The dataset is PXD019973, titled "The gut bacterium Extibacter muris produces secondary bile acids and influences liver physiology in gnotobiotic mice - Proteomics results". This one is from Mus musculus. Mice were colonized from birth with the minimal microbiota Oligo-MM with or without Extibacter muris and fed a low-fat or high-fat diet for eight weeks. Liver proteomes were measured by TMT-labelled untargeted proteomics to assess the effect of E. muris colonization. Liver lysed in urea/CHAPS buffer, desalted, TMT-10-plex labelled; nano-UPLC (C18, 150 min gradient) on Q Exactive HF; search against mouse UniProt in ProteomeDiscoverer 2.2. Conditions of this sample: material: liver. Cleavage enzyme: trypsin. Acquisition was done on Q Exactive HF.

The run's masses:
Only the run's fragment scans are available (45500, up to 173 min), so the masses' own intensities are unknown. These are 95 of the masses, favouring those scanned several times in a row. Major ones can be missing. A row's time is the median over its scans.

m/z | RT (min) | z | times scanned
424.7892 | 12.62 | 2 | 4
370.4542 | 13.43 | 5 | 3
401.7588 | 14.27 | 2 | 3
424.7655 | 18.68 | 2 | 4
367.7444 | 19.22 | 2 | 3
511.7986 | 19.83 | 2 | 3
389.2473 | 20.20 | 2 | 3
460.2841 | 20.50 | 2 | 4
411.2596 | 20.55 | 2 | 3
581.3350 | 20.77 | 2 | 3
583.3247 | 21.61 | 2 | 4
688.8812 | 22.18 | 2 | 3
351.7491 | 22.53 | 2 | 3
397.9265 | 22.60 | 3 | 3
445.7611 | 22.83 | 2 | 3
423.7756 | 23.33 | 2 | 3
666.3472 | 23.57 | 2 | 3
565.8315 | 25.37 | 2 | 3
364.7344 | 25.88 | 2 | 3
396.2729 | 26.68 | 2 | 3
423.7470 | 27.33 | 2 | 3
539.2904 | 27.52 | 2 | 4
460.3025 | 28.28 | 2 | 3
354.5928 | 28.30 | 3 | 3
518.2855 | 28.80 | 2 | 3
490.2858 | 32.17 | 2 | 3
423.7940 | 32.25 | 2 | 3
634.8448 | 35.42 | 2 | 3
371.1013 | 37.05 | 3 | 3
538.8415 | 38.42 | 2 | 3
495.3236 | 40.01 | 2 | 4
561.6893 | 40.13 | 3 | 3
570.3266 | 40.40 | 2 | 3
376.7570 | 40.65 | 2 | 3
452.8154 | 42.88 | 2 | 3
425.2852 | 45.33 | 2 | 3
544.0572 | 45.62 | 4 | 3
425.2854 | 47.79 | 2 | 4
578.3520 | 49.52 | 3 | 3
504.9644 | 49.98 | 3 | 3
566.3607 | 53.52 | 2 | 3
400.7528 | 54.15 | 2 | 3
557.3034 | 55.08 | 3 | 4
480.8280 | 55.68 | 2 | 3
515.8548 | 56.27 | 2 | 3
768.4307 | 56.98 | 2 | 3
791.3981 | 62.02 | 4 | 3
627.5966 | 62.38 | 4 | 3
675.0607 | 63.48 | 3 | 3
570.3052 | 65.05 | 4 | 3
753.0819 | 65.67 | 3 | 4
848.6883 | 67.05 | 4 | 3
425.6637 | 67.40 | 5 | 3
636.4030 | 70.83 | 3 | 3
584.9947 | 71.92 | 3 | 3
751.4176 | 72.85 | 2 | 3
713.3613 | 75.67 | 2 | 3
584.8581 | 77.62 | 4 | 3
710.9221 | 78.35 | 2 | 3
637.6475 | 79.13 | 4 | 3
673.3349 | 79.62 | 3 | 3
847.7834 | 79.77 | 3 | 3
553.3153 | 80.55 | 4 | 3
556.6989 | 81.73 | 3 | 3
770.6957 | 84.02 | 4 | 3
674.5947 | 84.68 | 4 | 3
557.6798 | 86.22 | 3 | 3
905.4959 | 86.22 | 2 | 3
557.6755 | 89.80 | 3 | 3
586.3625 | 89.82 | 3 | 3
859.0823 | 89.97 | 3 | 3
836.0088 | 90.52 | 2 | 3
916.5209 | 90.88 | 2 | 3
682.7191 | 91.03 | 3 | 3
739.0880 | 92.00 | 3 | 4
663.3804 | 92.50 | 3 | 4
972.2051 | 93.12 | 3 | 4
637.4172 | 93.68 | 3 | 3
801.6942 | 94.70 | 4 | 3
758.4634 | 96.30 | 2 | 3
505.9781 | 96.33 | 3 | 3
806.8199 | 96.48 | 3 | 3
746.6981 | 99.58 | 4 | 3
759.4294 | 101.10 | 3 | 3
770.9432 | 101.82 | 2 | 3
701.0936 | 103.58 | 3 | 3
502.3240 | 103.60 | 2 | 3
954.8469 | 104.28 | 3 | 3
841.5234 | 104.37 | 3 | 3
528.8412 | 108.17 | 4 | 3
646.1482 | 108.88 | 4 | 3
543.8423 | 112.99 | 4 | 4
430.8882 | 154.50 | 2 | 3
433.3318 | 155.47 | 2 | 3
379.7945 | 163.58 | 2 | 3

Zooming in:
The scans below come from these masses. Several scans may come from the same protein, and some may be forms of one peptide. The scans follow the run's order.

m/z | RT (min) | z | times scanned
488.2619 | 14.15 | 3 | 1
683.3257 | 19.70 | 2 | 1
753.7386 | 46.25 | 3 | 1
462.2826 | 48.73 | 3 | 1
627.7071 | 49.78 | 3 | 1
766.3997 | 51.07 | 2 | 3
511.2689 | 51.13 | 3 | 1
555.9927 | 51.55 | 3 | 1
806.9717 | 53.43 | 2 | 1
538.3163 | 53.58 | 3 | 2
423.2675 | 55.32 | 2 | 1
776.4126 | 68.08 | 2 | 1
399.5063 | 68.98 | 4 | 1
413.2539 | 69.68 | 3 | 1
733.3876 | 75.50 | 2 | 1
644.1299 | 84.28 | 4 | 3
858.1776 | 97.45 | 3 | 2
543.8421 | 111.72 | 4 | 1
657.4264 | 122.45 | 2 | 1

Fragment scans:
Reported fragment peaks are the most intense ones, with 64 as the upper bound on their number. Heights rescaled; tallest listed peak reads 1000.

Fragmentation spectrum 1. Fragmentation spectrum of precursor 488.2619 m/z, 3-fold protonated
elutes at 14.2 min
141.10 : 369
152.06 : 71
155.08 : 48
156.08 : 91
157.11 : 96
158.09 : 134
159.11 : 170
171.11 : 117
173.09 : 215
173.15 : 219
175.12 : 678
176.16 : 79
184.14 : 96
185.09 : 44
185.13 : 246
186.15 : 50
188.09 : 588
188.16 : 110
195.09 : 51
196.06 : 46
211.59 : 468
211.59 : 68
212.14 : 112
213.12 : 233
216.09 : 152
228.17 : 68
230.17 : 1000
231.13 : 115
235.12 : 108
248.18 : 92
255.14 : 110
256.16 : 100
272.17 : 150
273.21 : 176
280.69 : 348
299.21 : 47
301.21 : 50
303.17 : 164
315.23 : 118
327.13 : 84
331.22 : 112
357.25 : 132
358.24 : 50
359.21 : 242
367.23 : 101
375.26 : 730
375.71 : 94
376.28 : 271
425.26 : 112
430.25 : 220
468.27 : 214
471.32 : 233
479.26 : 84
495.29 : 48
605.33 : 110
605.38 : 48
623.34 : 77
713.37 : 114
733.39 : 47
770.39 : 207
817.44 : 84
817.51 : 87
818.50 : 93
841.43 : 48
Peak annotations: 175.12 -> y(1), 272.17 -> y(2), 375.71 -> y(7)^2, 359.21 -> b(1), 430.25 -> b(2), 713.37 -> b(5), 770.39 -> b(6), 841.43 -> b(7), 157.11 -> y(1)-H2O, 158.09 -> y(1)-NH3, 255.14 -> y(2)-NH3, 468.27 -> y(4)-NH3, 605.33 -> y(5)-NH3, 303.17 -> y(5)-NH3^2, 733.39 -> y(7)-NH3, 331.22 -> a(1), 230.17 -> whole tag
Shortlist: {"[TMT6plex]-EAGPEGAHGRPR": "99%"}
Source protein: Alpha-taxilin (Txlna, Q6PAM1)

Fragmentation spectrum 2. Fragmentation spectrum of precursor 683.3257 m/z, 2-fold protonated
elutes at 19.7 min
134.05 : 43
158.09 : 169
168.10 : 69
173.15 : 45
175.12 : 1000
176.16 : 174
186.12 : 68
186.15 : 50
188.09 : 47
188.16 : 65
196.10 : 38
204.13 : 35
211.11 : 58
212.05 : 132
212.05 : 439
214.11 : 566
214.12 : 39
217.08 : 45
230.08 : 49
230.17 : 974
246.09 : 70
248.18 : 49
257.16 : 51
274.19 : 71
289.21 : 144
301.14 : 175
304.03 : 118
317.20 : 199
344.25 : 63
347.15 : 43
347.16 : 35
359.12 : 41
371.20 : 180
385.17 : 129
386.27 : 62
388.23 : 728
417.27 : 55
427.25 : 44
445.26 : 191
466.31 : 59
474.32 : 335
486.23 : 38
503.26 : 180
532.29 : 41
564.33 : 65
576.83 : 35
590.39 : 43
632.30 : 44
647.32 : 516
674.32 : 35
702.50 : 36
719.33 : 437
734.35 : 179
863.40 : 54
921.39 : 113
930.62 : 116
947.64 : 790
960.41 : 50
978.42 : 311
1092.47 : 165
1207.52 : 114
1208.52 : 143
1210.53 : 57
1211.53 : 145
Peak annotations: 175.12 -> y(1), 274.19 -> y(2), 388.23 -> y(3), 503.26 -> y(4), 632.30 -> y(5), 719.33 -> y(6), 921.39 -> y(8), 317.20 -> b(1), 445.26 -> b(2), 532.29 -> b(3), 647.32 -> b(4), 734.35 -> b(5), 863.40 -> b(6), 978.42 -> b(7), 1092.47 -> b(8), 158.09 -> y(1)-NH3, 257.16 -> y(2)-NH3, 371.20 -> y(3)-NH3, 486.23 -> y(4)-NH3, 427.25 -> b(2)-H2O, 960.41 -> b(7)-H2O, 289.21 -> a(1), 417.27 -> a(2), 674.32 -> precursor-H2O^2, 186.12 -> internal NV-CO, 214.12 -> internal NV, 217.08 -> internal SE, 230.08 -> internal DN, 359.12 -> internal EDN, 230.17 -> whole tag
Shortlist: {"[TMT6plex]-SQSDSEDNVR": "99%"}
Source protein: GRIP and coiled-coil domain-containing protein 2 (Gcc2, Q8CHG3)

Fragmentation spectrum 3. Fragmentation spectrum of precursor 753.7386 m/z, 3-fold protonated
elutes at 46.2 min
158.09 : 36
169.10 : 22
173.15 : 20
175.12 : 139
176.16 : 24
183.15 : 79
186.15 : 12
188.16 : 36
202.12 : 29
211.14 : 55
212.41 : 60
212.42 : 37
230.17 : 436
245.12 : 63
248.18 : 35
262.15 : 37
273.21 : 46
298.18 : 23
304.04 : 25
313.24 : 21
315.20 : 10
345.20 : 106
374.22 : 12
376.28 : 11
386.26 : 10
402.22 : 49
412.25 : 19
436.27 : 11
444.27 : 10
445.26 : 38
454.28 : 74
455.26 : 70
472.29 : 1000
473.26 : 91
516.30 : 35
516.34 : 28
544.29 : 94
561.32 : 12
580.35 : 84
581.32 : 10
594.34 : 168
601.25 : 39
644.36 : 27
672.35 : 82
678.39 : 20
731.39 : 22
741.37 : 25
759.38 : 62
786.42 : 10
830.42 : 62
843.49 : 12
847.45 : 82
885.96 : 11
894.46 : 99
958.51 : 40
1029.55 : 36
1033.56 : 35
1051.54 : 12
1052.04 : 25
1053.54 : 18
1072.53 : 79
Peak annotations: 175.12 -> y(1), 262.15 -> y(2), 472.29 -> y(4), 1072.53 -> y(10), 345.20 -> b(1), 402.22 -> b(2), 473.26 -> b(3), 544.29 -> b(4), 672.35 -> b(5), 759.38 -> b(6), 830.42 -> b(7), 594.34 -> b(8)^2, 678.39 -> b(10)^2, 786.42 -> b(12)^2, 894.46 -> b(14)^2, 158.09 -> y(1)-NH3, 245.12 -> y(2)-NH3, 454.28 -> y(4)-H2O, 455.26 -> y(4)-NH3, 741.37 -> b(6)-H2O, 374.22 -> a(2), 445.26 -> a(3), 516.30 -> a(4), 644.36 -> a(5), 731.39 -> a(6), 169.10 -> internal PA, 183.15 -> internal PL-CO, 211.14 -> internal PL, 298.18 -> internal PLS, 516.34 -> internal SAK[TMT6plex], 601.25 -> internal PASETD, 230.17 -> whole tag
Shortlist: {"[TMT6plex]-DGAAQSAK[TMT6plex]PASETDPLSR": "99%"}
Source protein: E3 ubiquitin-protein ligase RNF114 (Rnf114, Q9ET26)

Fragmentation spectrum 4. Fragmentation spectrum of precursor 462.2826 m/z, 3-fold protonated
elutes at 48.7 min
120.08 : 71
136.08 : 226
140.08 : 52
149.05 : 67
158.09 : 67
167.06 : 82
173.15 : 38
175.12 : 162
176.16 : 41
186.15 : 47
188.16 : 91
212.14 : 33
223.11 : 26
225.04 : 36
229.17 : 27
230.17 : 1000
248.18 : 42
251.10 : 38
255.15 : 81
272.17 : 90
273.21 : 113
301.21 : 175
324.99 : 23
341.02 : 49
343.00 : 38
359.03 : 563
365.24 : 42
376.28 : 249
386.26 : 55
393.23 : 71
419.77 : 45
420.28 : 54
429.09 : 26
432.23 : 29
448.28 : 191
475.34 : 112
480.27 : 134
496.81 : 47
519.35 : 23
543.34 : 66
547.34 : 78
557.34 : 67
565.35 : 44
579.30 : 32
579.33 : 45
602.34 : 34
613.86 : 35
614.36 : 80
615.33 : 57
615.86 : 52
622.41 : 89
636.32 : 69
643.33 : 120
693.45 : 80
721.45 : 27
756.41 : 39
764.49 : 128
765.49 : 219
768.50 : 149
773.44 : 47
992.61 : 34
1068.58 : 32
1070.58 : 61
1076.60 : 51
Peak annotations: 175.12 -> y(1), 272.17 -> y(2), 992.61 -> y(6), 496.81 -> y(6)^2, 393.23 -> b(1), 480.27 -> b(2), 643.33 -> b(3), 756.41 -> b(4), 557.34 -> b(5)^2, 158.09 -> y(1)-NH3, 255.15 -> y(2)-NH3, 365.24 -> a(1), 615.33 -> a(3), 721.45 -> internal SYLK[TMT6plex], 136.08 -> imm(Y), 230.17 -> whole tag
Shortlist: {"[TMT6plex]-YSYLK[TMT6plex]PR": "99%"}
Source protein: ATP synthase F(0) complex subunit e, mitochondrial (Atp5me, Q06185)

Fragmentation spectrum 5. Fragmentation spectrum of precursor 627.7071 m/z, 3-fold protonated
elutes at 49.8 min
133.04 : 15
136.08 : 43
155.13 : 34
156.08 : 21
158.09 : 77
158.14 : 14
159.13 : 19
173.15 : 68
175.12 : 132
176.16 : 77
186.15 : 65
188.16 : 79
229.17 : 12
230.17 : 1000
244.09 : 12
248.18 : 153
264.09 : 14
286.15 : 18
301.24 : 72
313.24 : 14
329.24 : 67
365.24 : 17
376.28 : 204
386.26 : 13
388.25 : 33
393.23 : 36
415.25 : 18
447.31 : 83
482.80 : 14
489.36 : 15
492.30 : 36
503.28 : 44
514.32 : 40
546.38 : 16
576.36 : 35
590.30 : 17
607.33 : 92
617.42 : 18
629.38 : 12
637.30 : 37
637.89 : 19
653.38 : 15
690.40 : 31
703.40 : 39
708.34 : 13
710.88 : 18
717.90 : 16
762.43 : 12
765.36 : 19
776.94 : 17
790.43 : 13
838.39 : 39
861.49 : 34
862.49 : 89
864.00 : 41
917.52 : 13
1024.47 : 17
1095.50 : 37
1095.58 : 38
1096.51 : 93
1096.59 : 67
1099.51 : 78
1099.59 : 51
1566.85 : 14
Peak annotations: 376.28 -> y(1), 447.31 -> y(2), 576.36 -> y(3), 690.40 -> y(4), 917.52 -> y(6), 637.89 -> y(7)^2, 776.94 -> y(9)^2, 329.24 -> b(1), 492.30 -> b(2), 607.33 -> b(3), 482.80 -> b(4)^2, 653.38 -> b(7)^2, 717.90 -> b(8)^2, 629.38 -> y(7)-NH3^2, 301.24 -> a(1), 136.08 -> imm(Y), 230.17 -> whole tag
Shortlist: {"[TMT6plex]-VYDK[TMT6plex]VQNEAK[TMT6plex]": "99%"}
Source protein: Long-chain-fatty-acid--CoA ligase 5 (Acsl5, Q8JZR0)

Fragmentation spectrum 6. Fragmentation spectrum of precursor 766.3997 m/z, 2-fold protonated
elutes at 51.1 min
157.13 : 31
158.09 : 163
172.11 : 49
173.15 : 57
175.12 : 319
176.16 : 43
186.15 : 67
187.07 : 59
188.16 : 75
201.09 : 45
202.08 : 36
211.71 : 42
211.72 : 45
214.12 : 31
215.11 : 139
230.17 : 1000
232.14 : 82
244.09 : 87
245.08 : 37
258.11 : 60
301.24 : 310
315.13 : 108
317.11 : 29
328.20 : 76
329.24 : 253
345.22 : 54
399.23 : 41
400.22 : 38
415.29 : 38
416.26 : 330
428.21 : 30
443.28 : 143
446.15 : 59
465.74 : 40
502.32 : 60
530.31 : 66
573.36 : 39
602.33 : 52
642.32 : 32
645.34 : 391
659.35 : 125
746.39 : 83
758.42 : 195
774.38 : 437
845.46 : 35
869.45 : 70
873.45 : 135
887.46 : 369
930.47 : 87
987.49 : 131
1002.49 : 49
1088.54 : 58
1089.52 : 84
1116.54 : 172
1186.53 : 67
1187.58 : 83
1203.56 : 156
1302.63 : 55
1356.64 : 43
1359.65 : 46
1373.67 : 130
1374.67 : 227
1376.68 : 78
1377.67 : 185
Peak annotations: 175.12 -> y(1), 232.14 -> y(2), 345.22 -> y(3), 416.26 -> y(4), 602.33 -> y(6), 659.35 -> y(7), 758.42 -> y(8), 887.46 -> y(9), 1002.49 -> y(10), 1089.52 -> y(11), 1203.56 -> y(12), 329.24 -> b(1), 443.28 -> b(2), 530.31 -> b(3), 645.34 -> b(4), 774.38 -> b(5), 873.45 -> b(6), 930.47 -> b(7), 987.49 -> b(8), 1116.54 -> b(9), 1187.58 -> b(10), 158.09 -> y(1)-NH3, 215.11 -> y(2)-NH3, 328.20 -> y(3)-NH3, 399.23 -> y(4)-NH3, 642.32 -> y(7)-NH3, 869.45 -> y(9)-H2O, 1186.53 -> y(12)-NH3, 301.24 -> a(1), 415.29 -> a(2), 502.32 -> a(3), 746.39 -> a(5), 845.46 -> a(6), 1088.54 -> a(9), 187.07 -> internal GE, 201.09 -> internal EA, 202.08 -> internal NS, 214.12 -> internal VGG, 244.09 -> internal GGE, 245.08 -> internal DE, 258.11 -> internal GEA, 315.13 -> internal GGEA, 317.11 -> internal NSD, 446.15 -> internal NSDE, 230.17 -> whole tag
Shortlist: {"[TMT6plex]-VNSDEVGGEALGR": "99%"}
Source protein: Hemoglobin subunit beta-1 (Hbb-b1, P02088) (or a close relative)

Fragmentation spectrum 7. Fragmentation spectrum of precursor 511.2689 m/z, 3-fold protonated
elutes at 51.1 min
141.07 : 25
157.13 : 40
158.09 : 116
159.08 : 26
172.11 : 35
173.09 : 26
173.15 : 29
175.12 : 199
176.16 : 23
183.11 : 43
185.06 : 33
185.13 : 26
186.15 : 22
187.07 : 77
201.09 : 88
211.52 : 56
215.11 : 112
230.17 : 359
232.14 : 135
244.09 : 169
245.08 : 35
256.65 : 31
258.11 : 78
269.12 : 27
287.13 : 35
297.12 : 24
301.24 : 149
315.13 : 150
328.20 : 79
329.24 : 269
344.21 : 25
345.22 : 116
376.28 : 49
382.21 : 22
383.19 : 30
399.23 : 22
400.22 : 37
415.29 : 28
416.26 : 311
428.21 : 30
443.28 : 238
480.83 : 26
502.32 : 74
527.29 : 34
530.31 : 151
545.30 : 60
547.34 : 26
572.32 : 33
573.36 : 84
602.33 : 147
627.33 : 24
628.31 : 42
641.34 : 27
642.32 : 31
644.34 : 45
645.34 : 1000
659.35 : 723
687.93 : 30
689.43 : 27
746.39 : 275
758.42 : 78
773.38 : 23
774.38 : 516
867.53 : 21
The same neutral mass as scan 6, in a different charge state and at about the same time. Shared peaks include that scan's b(5), y(1), y(2), y(3), y(4), y(6), y(7) and y(8).
Peak annotations: 175.12 -> y(1), 232.14 -> y(2), 345.22 -> y(3), 416.26 -> y(4), 545.30 -> y(5), 602.33 -> y(6), 659.35 -> y(7), 758.42 -> y(8), 329.24 -> b(1), 443.28 -> b(2), 530.31 -> b(3), 645.34 -> b(4), 774.38 -> b(5), 158.09 -> y(1)-NH3, 215.11 -> y(2)-NH3, 328.20 -> y(3)-NH3, 399.23 -> y(4)-NH3, 527.29 -> y(5)-H2O, 641.34 -> y(7)-H2O, 642.32 -> y(7)-NH3, 627.33 -> b(4)-H2O, 628.31 -> b(4)-NH3, 301.24 -> a(1), 415.29 -> a(2), 502.32 -> a(3), 746.39 -> a(5), 157.13 -> internal AL-CO, 159.08 -> internal GE-CO, 173.09 -> internal EA-CO, 185.13 -> internal AL, 187.07 -> internal GE, 201.09 -> internal EA, 244.09 -> internal GGE, 245.08 -> internal DE, 258.11 -> internal GEA, 315.13 -> internal GGEA, 230.17 -> whole tag
Shortlist: {"[TMT6plex]-VNSDEVGGEALGR": "99%"}
Source protein: Hemoglobin subunit beta-1 (Hbb-b1, P02088) (or a close relative)

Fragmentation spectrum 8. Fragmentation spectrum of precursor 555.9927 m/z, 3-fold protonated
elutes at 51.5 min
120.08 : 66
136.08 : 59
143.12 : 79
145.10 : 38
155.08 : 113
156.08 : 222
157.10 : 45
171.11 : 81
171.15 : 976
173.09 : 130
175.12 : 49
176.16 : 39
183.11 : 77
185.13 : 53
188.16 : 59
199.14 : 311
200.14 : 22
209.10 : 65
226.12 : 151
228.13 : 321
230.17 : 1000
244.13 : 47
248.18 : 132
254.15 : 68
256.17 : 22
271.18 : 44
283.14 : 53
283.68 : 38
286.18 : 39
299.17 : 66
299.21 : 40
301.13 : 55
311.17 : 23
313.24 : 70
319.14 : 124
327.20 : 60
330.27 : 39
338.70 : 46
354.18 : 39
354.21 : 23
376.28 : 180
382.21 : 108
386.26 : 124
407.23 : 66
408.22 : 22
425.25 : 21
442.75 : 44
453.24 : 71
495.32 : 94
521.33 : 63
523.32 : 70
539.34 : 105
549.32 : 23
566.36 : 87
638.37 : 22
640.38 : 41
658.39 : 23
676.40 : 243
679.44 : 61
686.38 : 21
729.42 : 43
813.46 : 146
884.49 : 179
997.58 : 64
Peak annotations: 156.08 -> y(1), 319.14 -> y(2), 676.40 -> y(3), 338.70 -> y(3)^2, 813.46 -> y(4), 407.23 -> y(4)^2, 884.49 -> y(5), 442.75 -> y(5)^2, 997.58 -> y(6), 199.14 -> b(2), 327.20 -> b(4), 301.13 -> y(2)-H2O, 658.39 -> y(3)-H2O, 171.15 -> a(2), 299.21 -> a(4), 226.12 -> internal ATA-H2O, 228.13 -> internal VAG, 244.13 -> internal ATA, 256.17 -> internal ALA, 286.18 -> internal TAL, 299.17 -> internal AGVA, 566.36 -> internal AHK[TMT6plex], 679.44 -> internal LAHK[TMT6plex], 729.42 -> internal AHK[TMT6plex]Y, 136.08 -> imm(Y), 230.17 -> whole tag
Shortlist: {"VVAGVATALAHK[TMT6plex]YH": "99%"}
Source protein: Hemoglobin subunit beta-1 (Hbb-b1, P02088) (or a close relative)

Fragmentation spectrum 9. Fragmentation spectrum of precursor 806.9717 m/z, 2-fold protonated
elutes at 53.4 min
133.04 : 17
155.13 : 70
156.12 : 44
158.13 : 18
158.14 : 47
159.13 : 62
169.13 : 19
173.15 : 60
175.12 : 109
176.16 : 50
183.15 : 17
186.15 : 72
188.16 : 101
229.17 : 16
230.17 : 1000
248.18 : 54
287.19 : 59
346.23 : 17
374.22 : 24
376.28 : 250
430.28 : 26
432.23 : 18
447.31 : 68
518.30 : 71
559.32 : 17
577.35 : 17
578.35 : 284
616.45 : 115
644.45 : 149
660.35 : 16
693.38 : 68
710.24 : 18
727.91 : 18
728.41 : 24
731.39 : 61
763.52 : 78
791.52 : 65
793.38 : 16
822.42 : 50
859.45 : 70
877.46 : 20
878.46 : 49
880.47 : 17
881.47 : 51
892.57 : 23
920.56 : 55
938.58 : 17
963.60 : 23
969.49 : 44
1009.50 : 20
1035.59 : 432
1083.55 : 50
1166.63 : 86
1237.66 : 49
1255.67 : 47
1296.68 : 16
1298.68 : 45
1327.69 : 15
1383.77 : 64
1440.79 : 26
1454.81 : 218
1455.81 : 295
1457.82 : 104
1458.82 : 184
Peak annotations: 376.28 -> y(1), 447.31 -> y(2), 578.35 -> y(3), 693.38 -> y(4), 822.42 -> y(5), 969.49 -> y(6), 287.19 -> b(1), 644.45 -> b(2), 791.52 -> b(3), 920.56 -> b(4), 1035.59 -> b(5), 518.30 -> b(5)^2, 1166.63 -> b(6), 1237.66 -> b(7), 616.45 -> a(2), 763.52 -> a(3), 892.57 -> a(4), 230.17 -> whole tag
Shortlist: {"[TMT6plex]-GK[TMT6plex]FEDMAK[TMT6plex]": "99%"}
Source protein: High mobility group protein B1 (Hmgb1, P63158)

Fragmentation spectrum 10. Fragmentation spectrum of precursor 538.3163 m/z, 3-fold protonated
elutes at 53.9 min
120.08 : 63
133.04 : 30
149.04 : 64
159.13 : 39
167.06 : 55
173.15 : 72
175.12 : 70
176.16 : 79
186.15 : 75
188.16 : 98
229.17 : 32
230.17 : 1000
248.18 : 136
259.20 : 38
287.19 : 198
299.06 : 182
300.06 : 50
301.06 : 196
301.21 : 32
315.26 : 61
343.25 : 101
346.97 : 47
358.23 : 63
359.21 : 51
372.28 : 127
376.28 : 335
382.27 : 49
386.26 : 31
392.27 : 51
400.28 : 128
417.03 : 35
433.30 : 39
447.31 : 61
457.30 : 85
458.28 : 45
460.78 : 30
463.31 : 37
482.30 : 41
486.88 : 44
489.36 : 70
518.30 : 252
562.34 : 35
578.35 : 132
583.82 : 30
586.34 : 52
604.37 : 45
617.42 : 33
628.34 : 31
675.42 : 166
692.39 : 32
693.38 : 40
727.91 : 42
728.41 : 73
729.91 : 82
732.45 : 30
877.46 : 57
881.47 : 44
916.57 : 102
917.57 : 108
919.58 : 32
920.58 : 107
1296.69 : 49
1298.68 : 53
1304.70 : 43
Same neutral mass as scan 9, in a different charge state and at about the same time. The peaks in common include that scan's b(1), b(5)^2, y(1), y(2), y(3) and y(4).
Peak annotations: 376.28 -> y(1), 447.31 -> y(2), 578.35 -> y(3), 693.38 -> y(4), 287.19 -> b(1), 460.78 -> b(4)^2, 518.30 -> b(5)^2, 583.82 -> b(6)^2, 259.20 -> a(1), 120.08 -> imm(F), 230.17 -> whole tag
Shortlist: {"[TMT6plex]-GK[TMT6plex]FEDMAK[TMT6plex]": "99%"}
Source protein: High mobility group protein B1 (Hmgb1, P63158)

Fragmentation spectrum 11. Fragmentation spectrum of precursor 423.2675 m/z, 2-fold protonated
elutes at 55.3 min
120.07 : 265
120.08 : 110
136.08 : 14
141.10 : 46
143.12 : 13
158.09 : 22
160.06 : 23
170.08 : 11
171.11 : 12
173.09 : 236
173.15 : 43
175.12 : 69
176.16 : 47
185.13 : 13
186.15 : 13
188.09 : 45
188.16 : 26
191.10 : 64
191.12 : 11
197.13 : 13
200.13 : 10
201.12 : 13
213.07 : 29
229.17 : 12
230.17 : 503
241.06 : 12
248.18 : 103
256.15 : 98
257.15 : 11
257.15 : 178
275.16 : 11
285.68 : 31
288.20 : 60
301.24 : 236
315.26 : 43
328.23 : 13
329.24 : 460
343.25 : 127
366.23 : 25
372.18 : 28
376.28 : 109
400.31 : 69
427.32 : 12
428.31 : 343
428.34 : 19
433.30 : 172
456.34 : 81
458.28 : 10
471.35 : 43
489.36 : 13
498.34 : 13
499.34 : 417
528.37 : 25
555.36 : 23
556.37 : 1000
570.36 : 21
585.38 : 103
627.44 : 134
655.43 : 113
Peak annotations: 120.07 -> y(1), 191.10 -> y(2), 329.24 -> b(1), 428.31 -> b(2), 499.34 -> b(3), 556.37 -> b(4), 655.43 -> b(5), 173.09 -> y(2)-H2O, 301.24 -> a(1), 400.31 -> a(2), 471.35 -> a(3), 528.37 -> a(4), 627.44 -> a(5), 143.12 -> internal VA-CO, 171.11 -> internal VA, 230.17 -> whole tag
Shortlist: {"[TMT6plex]-VVAGVAT": "98%"}
Source protein: Hemoglobin subunit beta-1 (Hbb-b1, P02088) (or a close relative)

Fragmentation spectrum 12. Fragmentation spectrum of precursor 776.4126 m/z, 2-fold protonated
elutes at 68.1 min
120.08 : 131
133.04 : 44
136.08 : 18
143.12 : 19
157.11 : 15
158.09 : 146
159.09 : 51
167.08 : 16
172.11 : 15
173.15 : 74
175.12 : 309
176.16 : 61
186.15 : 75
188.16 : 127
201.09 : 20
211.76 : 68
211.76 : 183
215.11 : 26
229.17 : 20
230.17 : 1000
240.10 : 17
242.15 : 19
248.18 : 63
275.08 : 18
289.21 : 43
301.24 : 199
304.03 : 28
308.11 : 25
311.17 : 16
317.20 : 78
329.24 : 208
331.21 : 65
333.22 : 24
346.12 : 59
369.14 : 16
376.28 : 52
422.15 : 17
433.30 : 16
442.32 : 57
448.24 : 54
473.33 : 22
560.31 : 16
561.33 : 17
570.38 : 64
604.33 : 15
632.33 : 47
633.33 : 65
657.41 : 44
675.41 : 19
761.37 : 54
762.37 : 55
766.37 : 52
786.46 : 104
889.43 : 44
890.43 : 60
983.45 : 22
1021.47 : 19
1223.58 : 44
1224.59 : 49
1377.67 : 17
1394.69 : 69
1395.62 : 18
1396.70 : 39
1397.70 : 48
Peak annotations: 175.12 -> y(1), 766.37 -> y(6), 1223.58 -> y(10), 329.24 -> b(1), 442.32 -> b(2), 570.38 -> b(3), 657.41 -> b(4), 786.46 -> b(5), 157.11 -> y(1)-H2O, 158.09 -> y(1)-NH3, 301.24 -> a(1), 346.12 -> internal C[Carbamidomethyl]NA, 422.15 -> internal FC[Carbamidomethyl]N, 120.08 -> imm(F), 133.04 -> imm(C(cam)), 230.17 -> whole tag, 1224.59 -> y(10) iso1
Shortlist: {"[TMT6plex]-VLQSEFC[Carbamidomethyl]NAVR": "75%"}
Source protein: Protein lin-7 homolog C (Lin7c, O88952), if the peptide is right
Looks chimeric with: [TMT6plex]-SWEEQMAEVGR (2+, m/z 775.88): 331.21 -> y(3), 632.33 -> b(3), 761.37 -> b(4), 889.43 -> b(5)

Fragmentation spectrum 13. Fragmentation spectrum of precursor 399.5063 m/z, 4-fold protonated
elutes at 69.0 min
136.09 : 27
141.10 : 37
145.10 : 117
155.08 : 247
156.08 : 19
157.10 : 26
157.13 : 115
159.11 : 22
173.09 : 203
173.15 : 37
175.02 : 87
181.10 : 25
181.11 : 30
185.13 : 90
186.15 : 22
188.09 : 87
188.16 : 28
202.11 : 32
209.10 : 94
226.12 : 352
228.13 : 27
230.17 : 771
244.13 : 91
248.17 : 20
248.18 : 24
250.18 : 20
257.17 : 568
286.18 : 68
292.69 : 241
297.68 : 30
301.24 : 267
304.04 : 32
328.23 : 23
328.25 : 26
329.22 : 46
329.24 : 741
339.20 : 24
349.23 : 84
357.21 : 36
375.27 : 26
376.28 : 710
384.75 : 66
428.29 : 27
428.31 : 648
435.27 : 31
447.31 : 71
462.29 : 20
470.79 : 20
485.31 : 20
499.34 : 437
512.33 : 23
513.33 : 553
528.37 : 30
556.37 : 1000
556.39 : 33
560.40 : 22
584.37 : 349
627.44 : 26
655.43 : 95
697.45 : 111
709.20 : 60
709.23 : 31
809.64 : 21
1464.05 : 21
Relative to scan 11, the neutral mass is about 749.48 Da heavier. The peaks in common include scan 11's b(1), b(2), b(3), b(4) and b(5).
Peak annotations: 376.28 -> y(1), 513.33 -> y(2), 257.17 -> y(2)^2, 584.37 -> y(3), 292.69 -> y(3)^2, 697.45 -> y(4), 349.23 -> y(4)^2, 384.75 -> y(5)^2, 435.27 -> y(6)^2, 470.79 -> y(7)^2, 329.24 -> b(1), 428.31 -> b(2), 499.34 -> b(3), 556.37 -> b(4), 655.43 -> b(5), 301.24 -> a(1), 528.37 -> a(4), 627.44 -> a(5), 145.10 -> internal AT-CO, 155.08 -> internal AT-H2O, 157.10 -> internal GV, 157.13 -> internal AL-CO, 173.09 -> internal AT, 181.11 -> internal AH-CO, 185.13 -> internal AL, 209.10 -> internal AH, 226.12 -> internal ATA-H2O, 228.13 -> internal VAG, 244.13 -> internal ATA, 286.18 -> internal TAL, 357.21 -> internal ATAL, 230.17 -> whole tag
Shortlist: {"[TMT6plex]-VVAGVATALAHK[TMT6plex]": "99%"}
Source protein: Hemoglobin subunit beta-1 (Hbb-b1, P02088) (or a close relative)

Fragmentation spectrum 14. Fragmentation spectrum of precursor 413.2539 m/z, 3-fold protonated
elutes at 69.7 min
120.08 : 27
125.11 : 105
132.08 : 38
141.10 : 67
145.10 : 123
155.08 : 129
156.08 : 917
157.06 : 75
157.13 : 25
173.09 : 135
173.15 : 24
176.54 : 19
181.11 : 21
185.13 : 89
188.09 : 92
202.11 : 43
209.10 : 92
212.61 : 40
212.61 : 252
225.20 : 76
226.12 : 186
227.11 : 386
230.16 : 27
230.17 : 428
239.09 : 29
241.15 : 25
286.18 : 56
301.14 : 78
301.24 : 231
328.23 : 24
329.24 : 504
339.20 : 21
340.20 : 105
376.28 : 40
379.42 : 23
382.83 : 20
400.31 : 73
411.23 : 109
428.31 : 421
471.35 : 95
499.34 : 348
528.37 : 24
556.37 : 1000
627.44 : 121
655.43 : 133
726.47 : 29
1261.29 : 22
Relative to scan 13, the neutral mass is about 357.26 Da lighter. The peaks in common include that scan's b(1), b(2), b(3), b(4) and b(5). Moved by the same mass: scan 13's y(2) to 156.08 (y(1) here), y(3) to 227.11 (y(2) here), y(4) to 340.20 (y(3) here).
Peak annotations: 156.08 -> y(1), 227.11 -> y(2), 340.20 -> y(3), 411.23 -> y(4), 329.24 -> b(1), 428.31 -> b(2), 499.34 -> b(3), 556.37 -> b(4), 655.43 -> b(5), 726.47 -> b(6), 209.10 -> y(2)-H2O, 301.24 -> a(1), 400.31 -> a(2), 471.35 -> a(3), 528.37 -> a(4), 627.44 -> a(5), 145.10 -> internal AT-CO, 155.08 -> internal AT-H2O, 157.13 -> internal AL-CO, 173.09 -> internal AT, 185.13 -> internal AL, 286.18 -> internal TAL, 230.17 -> whole tag
Shortlist: {"[TMT6plex]-VVAGVATALAH": "99%"}
Source protein: Hemoglobin subunit beta-1 (Hbb-b1, P02088) (or a close relative)

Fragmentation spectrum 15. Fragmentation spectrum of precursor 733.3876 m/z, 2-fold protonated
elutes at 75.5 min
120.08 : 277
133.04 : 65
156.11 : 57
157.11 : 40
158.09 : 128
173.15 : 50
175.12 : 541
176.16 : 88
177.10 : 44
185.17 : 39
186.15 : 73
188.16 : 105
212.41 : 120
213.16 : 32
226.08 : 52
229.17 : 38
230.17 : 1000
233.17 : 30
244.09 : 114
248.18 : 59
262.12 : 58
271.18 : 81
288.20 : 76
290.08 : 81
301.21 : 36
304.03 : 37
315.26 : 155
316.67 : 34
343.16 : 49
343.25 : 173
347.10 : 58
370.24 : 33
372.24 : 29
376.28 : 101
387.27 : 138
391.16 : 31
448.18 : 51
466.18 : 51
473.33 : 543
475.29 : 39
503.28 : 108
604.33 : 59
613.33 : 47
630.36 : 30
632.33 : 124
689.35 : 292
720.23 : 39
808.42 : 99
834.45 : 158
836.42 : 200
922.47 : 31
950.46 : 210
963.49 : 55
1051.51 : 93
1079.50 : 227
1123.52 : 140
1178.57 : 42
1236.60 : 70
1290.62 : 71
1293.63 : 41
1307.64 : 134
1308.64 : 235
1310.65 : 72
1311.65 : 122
Peak annotations: 175.12 -> y(1), 288.20 -> y(2), 387.27 -> y(3), 630.36 -> y(5), 834.45 -> y(7), 963.49 -> y(8), 1123.52 -> y(9), 343.25 -> b(1), 503.28 -> b(2), 632.33 -> b(3), 689.35 -> b(4), 836.42 -> b(5), 950.46 -> b(6), 1079.50 -> b(7), 1178.57 -> b(8), 157.11 -> y(1)-H2O, 158.09 -> y(1)-NH3, 271.18 -> y(2)-NH3, 370.24 -> y(3)-NH3, 613.33 -> y(5)-NH3, 315.26 -> a(1), 475.29 -> a(2), 604.33 -> a(3), 808.42 -> a(5), 922.47 -> a(6), 1051.51 -> a(7), 185.17 -> internal VL-CO, 213.16 -> internal VL, 226.08 -> internal NE-H2O, 244.09 -> internal NE, 262.12 -> internal FN, 290.08 -> internal C[Carbamidomethyl]E, 343.16 -> internal NEV, 347.10 -> internal C[Carbamidomethyl]EG, 391.16 -> internal FNE, 448.18 -> internal EGFN, 120.08 -> imm(F), 133.04 -> imm(C(cam)), 230.17 -> whole tag
Shortlist: {"[TMT6plex]-LC[Carbamidomethyl]EGFNEVLR": "99%"}
Source protein: Coiled-coil-helix-coiled-coil-helix domain-containing protein 2 (Chchd2, Q9D1L0)

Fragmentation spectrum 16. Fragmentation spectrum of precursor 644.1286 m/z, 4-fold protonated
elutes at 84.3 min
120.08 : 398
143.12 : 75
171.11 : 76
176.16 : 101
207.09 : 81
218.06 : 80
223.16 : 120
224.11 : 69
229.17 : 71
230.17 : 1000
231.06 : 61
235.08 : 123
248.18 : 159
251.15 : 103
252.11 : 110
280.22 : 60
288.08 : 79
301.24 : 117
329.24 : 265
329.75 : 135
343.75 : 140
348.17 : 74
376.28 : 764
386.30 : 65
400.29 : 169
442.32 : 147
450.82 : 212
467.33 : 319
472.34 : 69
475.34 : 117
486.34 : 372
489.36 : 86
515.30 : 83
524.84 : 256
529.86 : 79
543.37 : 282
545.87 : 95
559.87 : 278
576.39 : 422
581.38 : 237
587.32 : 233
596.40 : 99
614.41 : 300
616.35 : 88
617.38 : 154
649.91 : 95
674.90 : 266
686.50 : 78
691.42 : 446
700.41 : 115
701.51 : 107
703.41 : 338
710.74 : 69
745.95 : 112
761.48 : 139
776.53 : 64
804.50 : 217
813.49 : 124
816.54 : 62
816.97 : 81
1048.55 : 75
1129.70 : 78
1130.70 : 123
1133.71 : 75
Peak annotations: 376.28 -> y(1), 489.36 -> y(2), 576.39 -> y(3), 691.42 -> y(4), 804.50 -> y(5), 686.50 -> b(2), 343.75 -> b(2)^2, 400.29 -> b(3)^2, 450.82 -> b(4)^2, 486.34 -> b(5)^2, 559.87 -> b(6)^2, 617.38 -> b(7)^2, 674.90 -> b(8)^2, 703.41 -> b(9)^2, 816.97 -> b(11)^2, 143.12 -> internal GL-CO, 171.11 -> internal GL, 223.16 -> internal HL-CO, 224.11 -> internal NH-CO, 231.06 -> internal N[Deamidated]D, 251.15 -> internal HL, 252.11 -> internal NH, 288.08 -> internal N[Deamidated]DG, 120.08 -> imm(F), 230.17 -> whole tag
Shortlist: {"[TMT6plex]-K[TMT6plex]VITAFN[Deamidated]DGLNHLDSLK[TMT6plex]": "98%"}
Source protein: Hemoglobin subunit beta-1 (Hbb-b1, P02088) (or a close relative)

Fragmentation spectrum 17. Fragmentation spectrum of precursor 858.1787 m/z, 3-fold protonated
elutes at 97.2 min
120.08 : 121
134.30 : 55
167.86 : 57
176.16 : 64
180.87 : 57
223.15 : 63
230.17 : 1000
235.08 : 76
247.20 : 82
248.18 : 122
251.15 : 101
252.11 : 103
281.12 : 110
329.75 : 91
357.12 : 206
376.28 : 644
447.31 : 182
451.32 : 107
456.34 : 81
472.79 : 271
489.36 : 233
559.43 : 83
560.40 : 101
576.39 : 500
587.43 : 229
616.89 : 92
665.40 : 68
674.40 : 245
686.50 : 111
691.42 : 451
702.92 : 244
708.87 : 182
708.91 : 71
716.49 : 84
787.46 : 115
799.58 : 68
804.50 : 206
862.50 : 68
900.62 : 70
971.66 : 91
Relative to scan 16, the neutral mass is about 0.97 Da lighter. Recurring here: that scan's b(2), y(1), y(2), y(3), y(4) and y(5). Shifted by that mass, divided by the ion's charge: that scan's b(7)^2 to 616.89, b(8)^2 to 674.40, b(9)^2 to 702.92.
Peak annotations: 376.28 -> y(1), 489.36 -> y(2), 576.39 -> y(3), 691.42 -> y(4), 804.50 -> y(5), 587.43 -> b(1), 686.50 -> b(2), 799.58 -> b(3), 900.62 -> b(4), 971.66 -> b(5), 616.89 -> b(7)^2, 674.40 -> b(8)^2, 702.92 -> b(9)^2, 665.40 -> b(8)-H2O^2, 559.43 -> a(1), 223.15 -> internal HL-CO, 251.15 -> internal HL, 252.11 -> internal NH, 120.08 -> imm(F), 230.17 -> whole tag
Shortlist: {"[TMT6plex]-K[TMT6plex]VITAFNDGLNHLDSLK[TMT6plex]": "90%"}
Source protein: Hemoglobin subunit beta-1 (Hbb-b1, P02088) (or a close relative)

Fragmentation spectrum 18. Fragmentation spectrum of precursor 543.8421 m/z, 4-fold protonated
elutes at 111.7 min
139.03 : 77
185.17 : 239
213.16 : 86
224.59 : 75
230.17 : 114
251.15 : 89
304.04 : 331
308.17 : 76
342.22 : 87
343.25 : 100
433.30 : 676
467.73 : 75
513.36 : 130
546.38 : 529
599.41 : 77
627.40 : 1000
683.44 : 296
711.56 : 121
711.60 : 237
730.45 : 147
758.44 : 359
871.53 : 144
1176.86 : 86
Peak annotations: 433.30 -> y(2), 546.38 -> y(3), 683.44 -> y(4), 342.22 -> y(4)^2, 343.25 -> b(1), 513.36 -> b(3), 627.40 -> b(4), 758.44 -> b(5), 871.53 -> b(6), 599.41 -> a(4), 730.45 -> a(5), 185.17 -> internal IV-CO, 213.16 -> internal IV, 251.15 -> internal HL, 308.17 -> internal LGH, 230.17 -> whole tag
Shortlist: {"[TMT6plex]-LLGNMIVIVLGHHLGK[TMT6plex]": "99%"}
Source protein: Hemoglobin subunit beta-1 (Hbb-b1, P02088) (or a close relative)

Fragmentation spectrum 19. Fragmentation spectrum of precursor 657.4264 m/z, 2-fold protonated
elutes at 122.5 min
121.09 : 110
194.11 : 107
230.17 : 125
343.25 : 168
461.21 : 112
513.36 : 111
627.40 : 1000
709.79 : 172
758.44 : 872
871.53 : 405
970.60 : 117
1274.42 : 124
Against scan 18, this peptide measures about 858.50 Da lighter. The peaks in common include scan 18's b(1), b(3), b(4), b(5) and b(6).
Peak annotations: 343.25 -> b(1), 513.36 -> b(3), 627.40 -> b(4), 758.44 -> b(5), 871.53 -> b(6), 970.60 -> b(7), 230.17 -> whole tag
Shortlist: {"[TMT6plex]-LLGNMIVIVL": "85%", "[TMT6plex]-LLGNMLVIVL": "15%"}
Leucine and isoleucine cannot be told apart here.
Source protein: Hemoglobin subunit beta-1 (Hbb-b1, P02088) (or a close relative)

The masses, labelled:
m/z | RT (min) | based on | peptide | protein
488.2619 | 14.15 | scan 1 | [TMT6plex]-EAGPEGAHGRPR | Txlna
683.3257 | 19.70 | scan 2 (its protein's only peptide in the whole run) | [TMT6plex]-SQSDSEDNVR | Gcc2 (rests on one peptide)
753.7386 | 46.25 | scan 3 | [TMT6plex]-DGAAQSAK[TMT6plex]PASETDPLSR | Rnf114
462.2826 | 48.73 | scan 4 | [TMT6plex]-YSYLK[TMT6plex]PR | Atp5me
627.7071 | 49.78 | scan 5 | [TMT6plex]-VYDK[TMT6plex]VQNEAK[TMT6plex] | Acsl5
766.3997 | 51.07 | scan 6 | [TMT6plex]-VNSDEVGGEALGR | Hbb-b1 (or a close relative)
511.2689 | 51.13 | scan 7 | [TMT6plex]-VNSDEVGGEALGR | Hbb-b1 (or a close relative)
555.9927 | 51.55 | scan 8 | VVAGVATALAHK[TMT6plex]YH | Hbb-b1 (or a close relative)
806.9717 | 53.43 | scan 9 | [TMT6plex]-GK[TMT6plex]FEDMAK[TMT6plex] | Hmgb1
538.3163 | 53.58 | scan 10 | [TMT6plex]-GK[TMT6plex]FEDMAK[TMT6plex] | Hmgb1
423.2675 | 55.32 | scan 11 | [TMT6plex]-VVAGVAT | Hbb-b1 (or a close relative)
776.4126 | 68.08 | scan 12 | [TMT6plex]-VLQSEFC[Carbamidomethyl]NAVR (uncertain) | Lin7c, if the peptide is right
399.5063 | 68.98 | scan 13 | [TMT6plex]-VVAGVATALAHK[TMT6plex] | Hbb-b1 (or a close relative)
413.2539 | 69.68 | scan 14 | [TMT6plex]-VVAGVATALAH | Hbb-b1 (or a close relative)
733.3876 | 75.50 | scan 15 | [TMT6plex]-LC[Carbamidomethyl]EGFNEVLR | Chchd2
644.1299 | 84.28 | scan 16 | [TMT6plex]-K[TMT6plex]VITAFN[Deamidated]DGLNHLDSLK[TMT6plex] | Hbb-b1 (or a close relative)
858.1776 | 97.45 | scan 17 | [TMT6plex]-K[TMT6plex]VITAFNDGLNHLDSLK[TMT6plex] | Hbb-b1 (or a close relative)
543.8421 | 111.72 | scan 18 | [TMT6plex]-LLGNMIVIVLGHHLGK[TMT6plex] | Hbb-b1 (or a close relative)
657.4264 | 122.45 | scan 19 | [TMT6plex]-LLGNMIVIVL | Hbb-b1 (or a close relative)

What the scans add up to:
- Scans 6, 7, 8, 11, 13, 14, 16, 17, 18 and 19: 8 peptides of Hemoglobin subunit beta-1 (Hbb-b1, P02088). These scans cover residues 19-31, 67-83, 106-121 and 134-147 of its 147 residues. 5 of the peptides could also come from a close relative.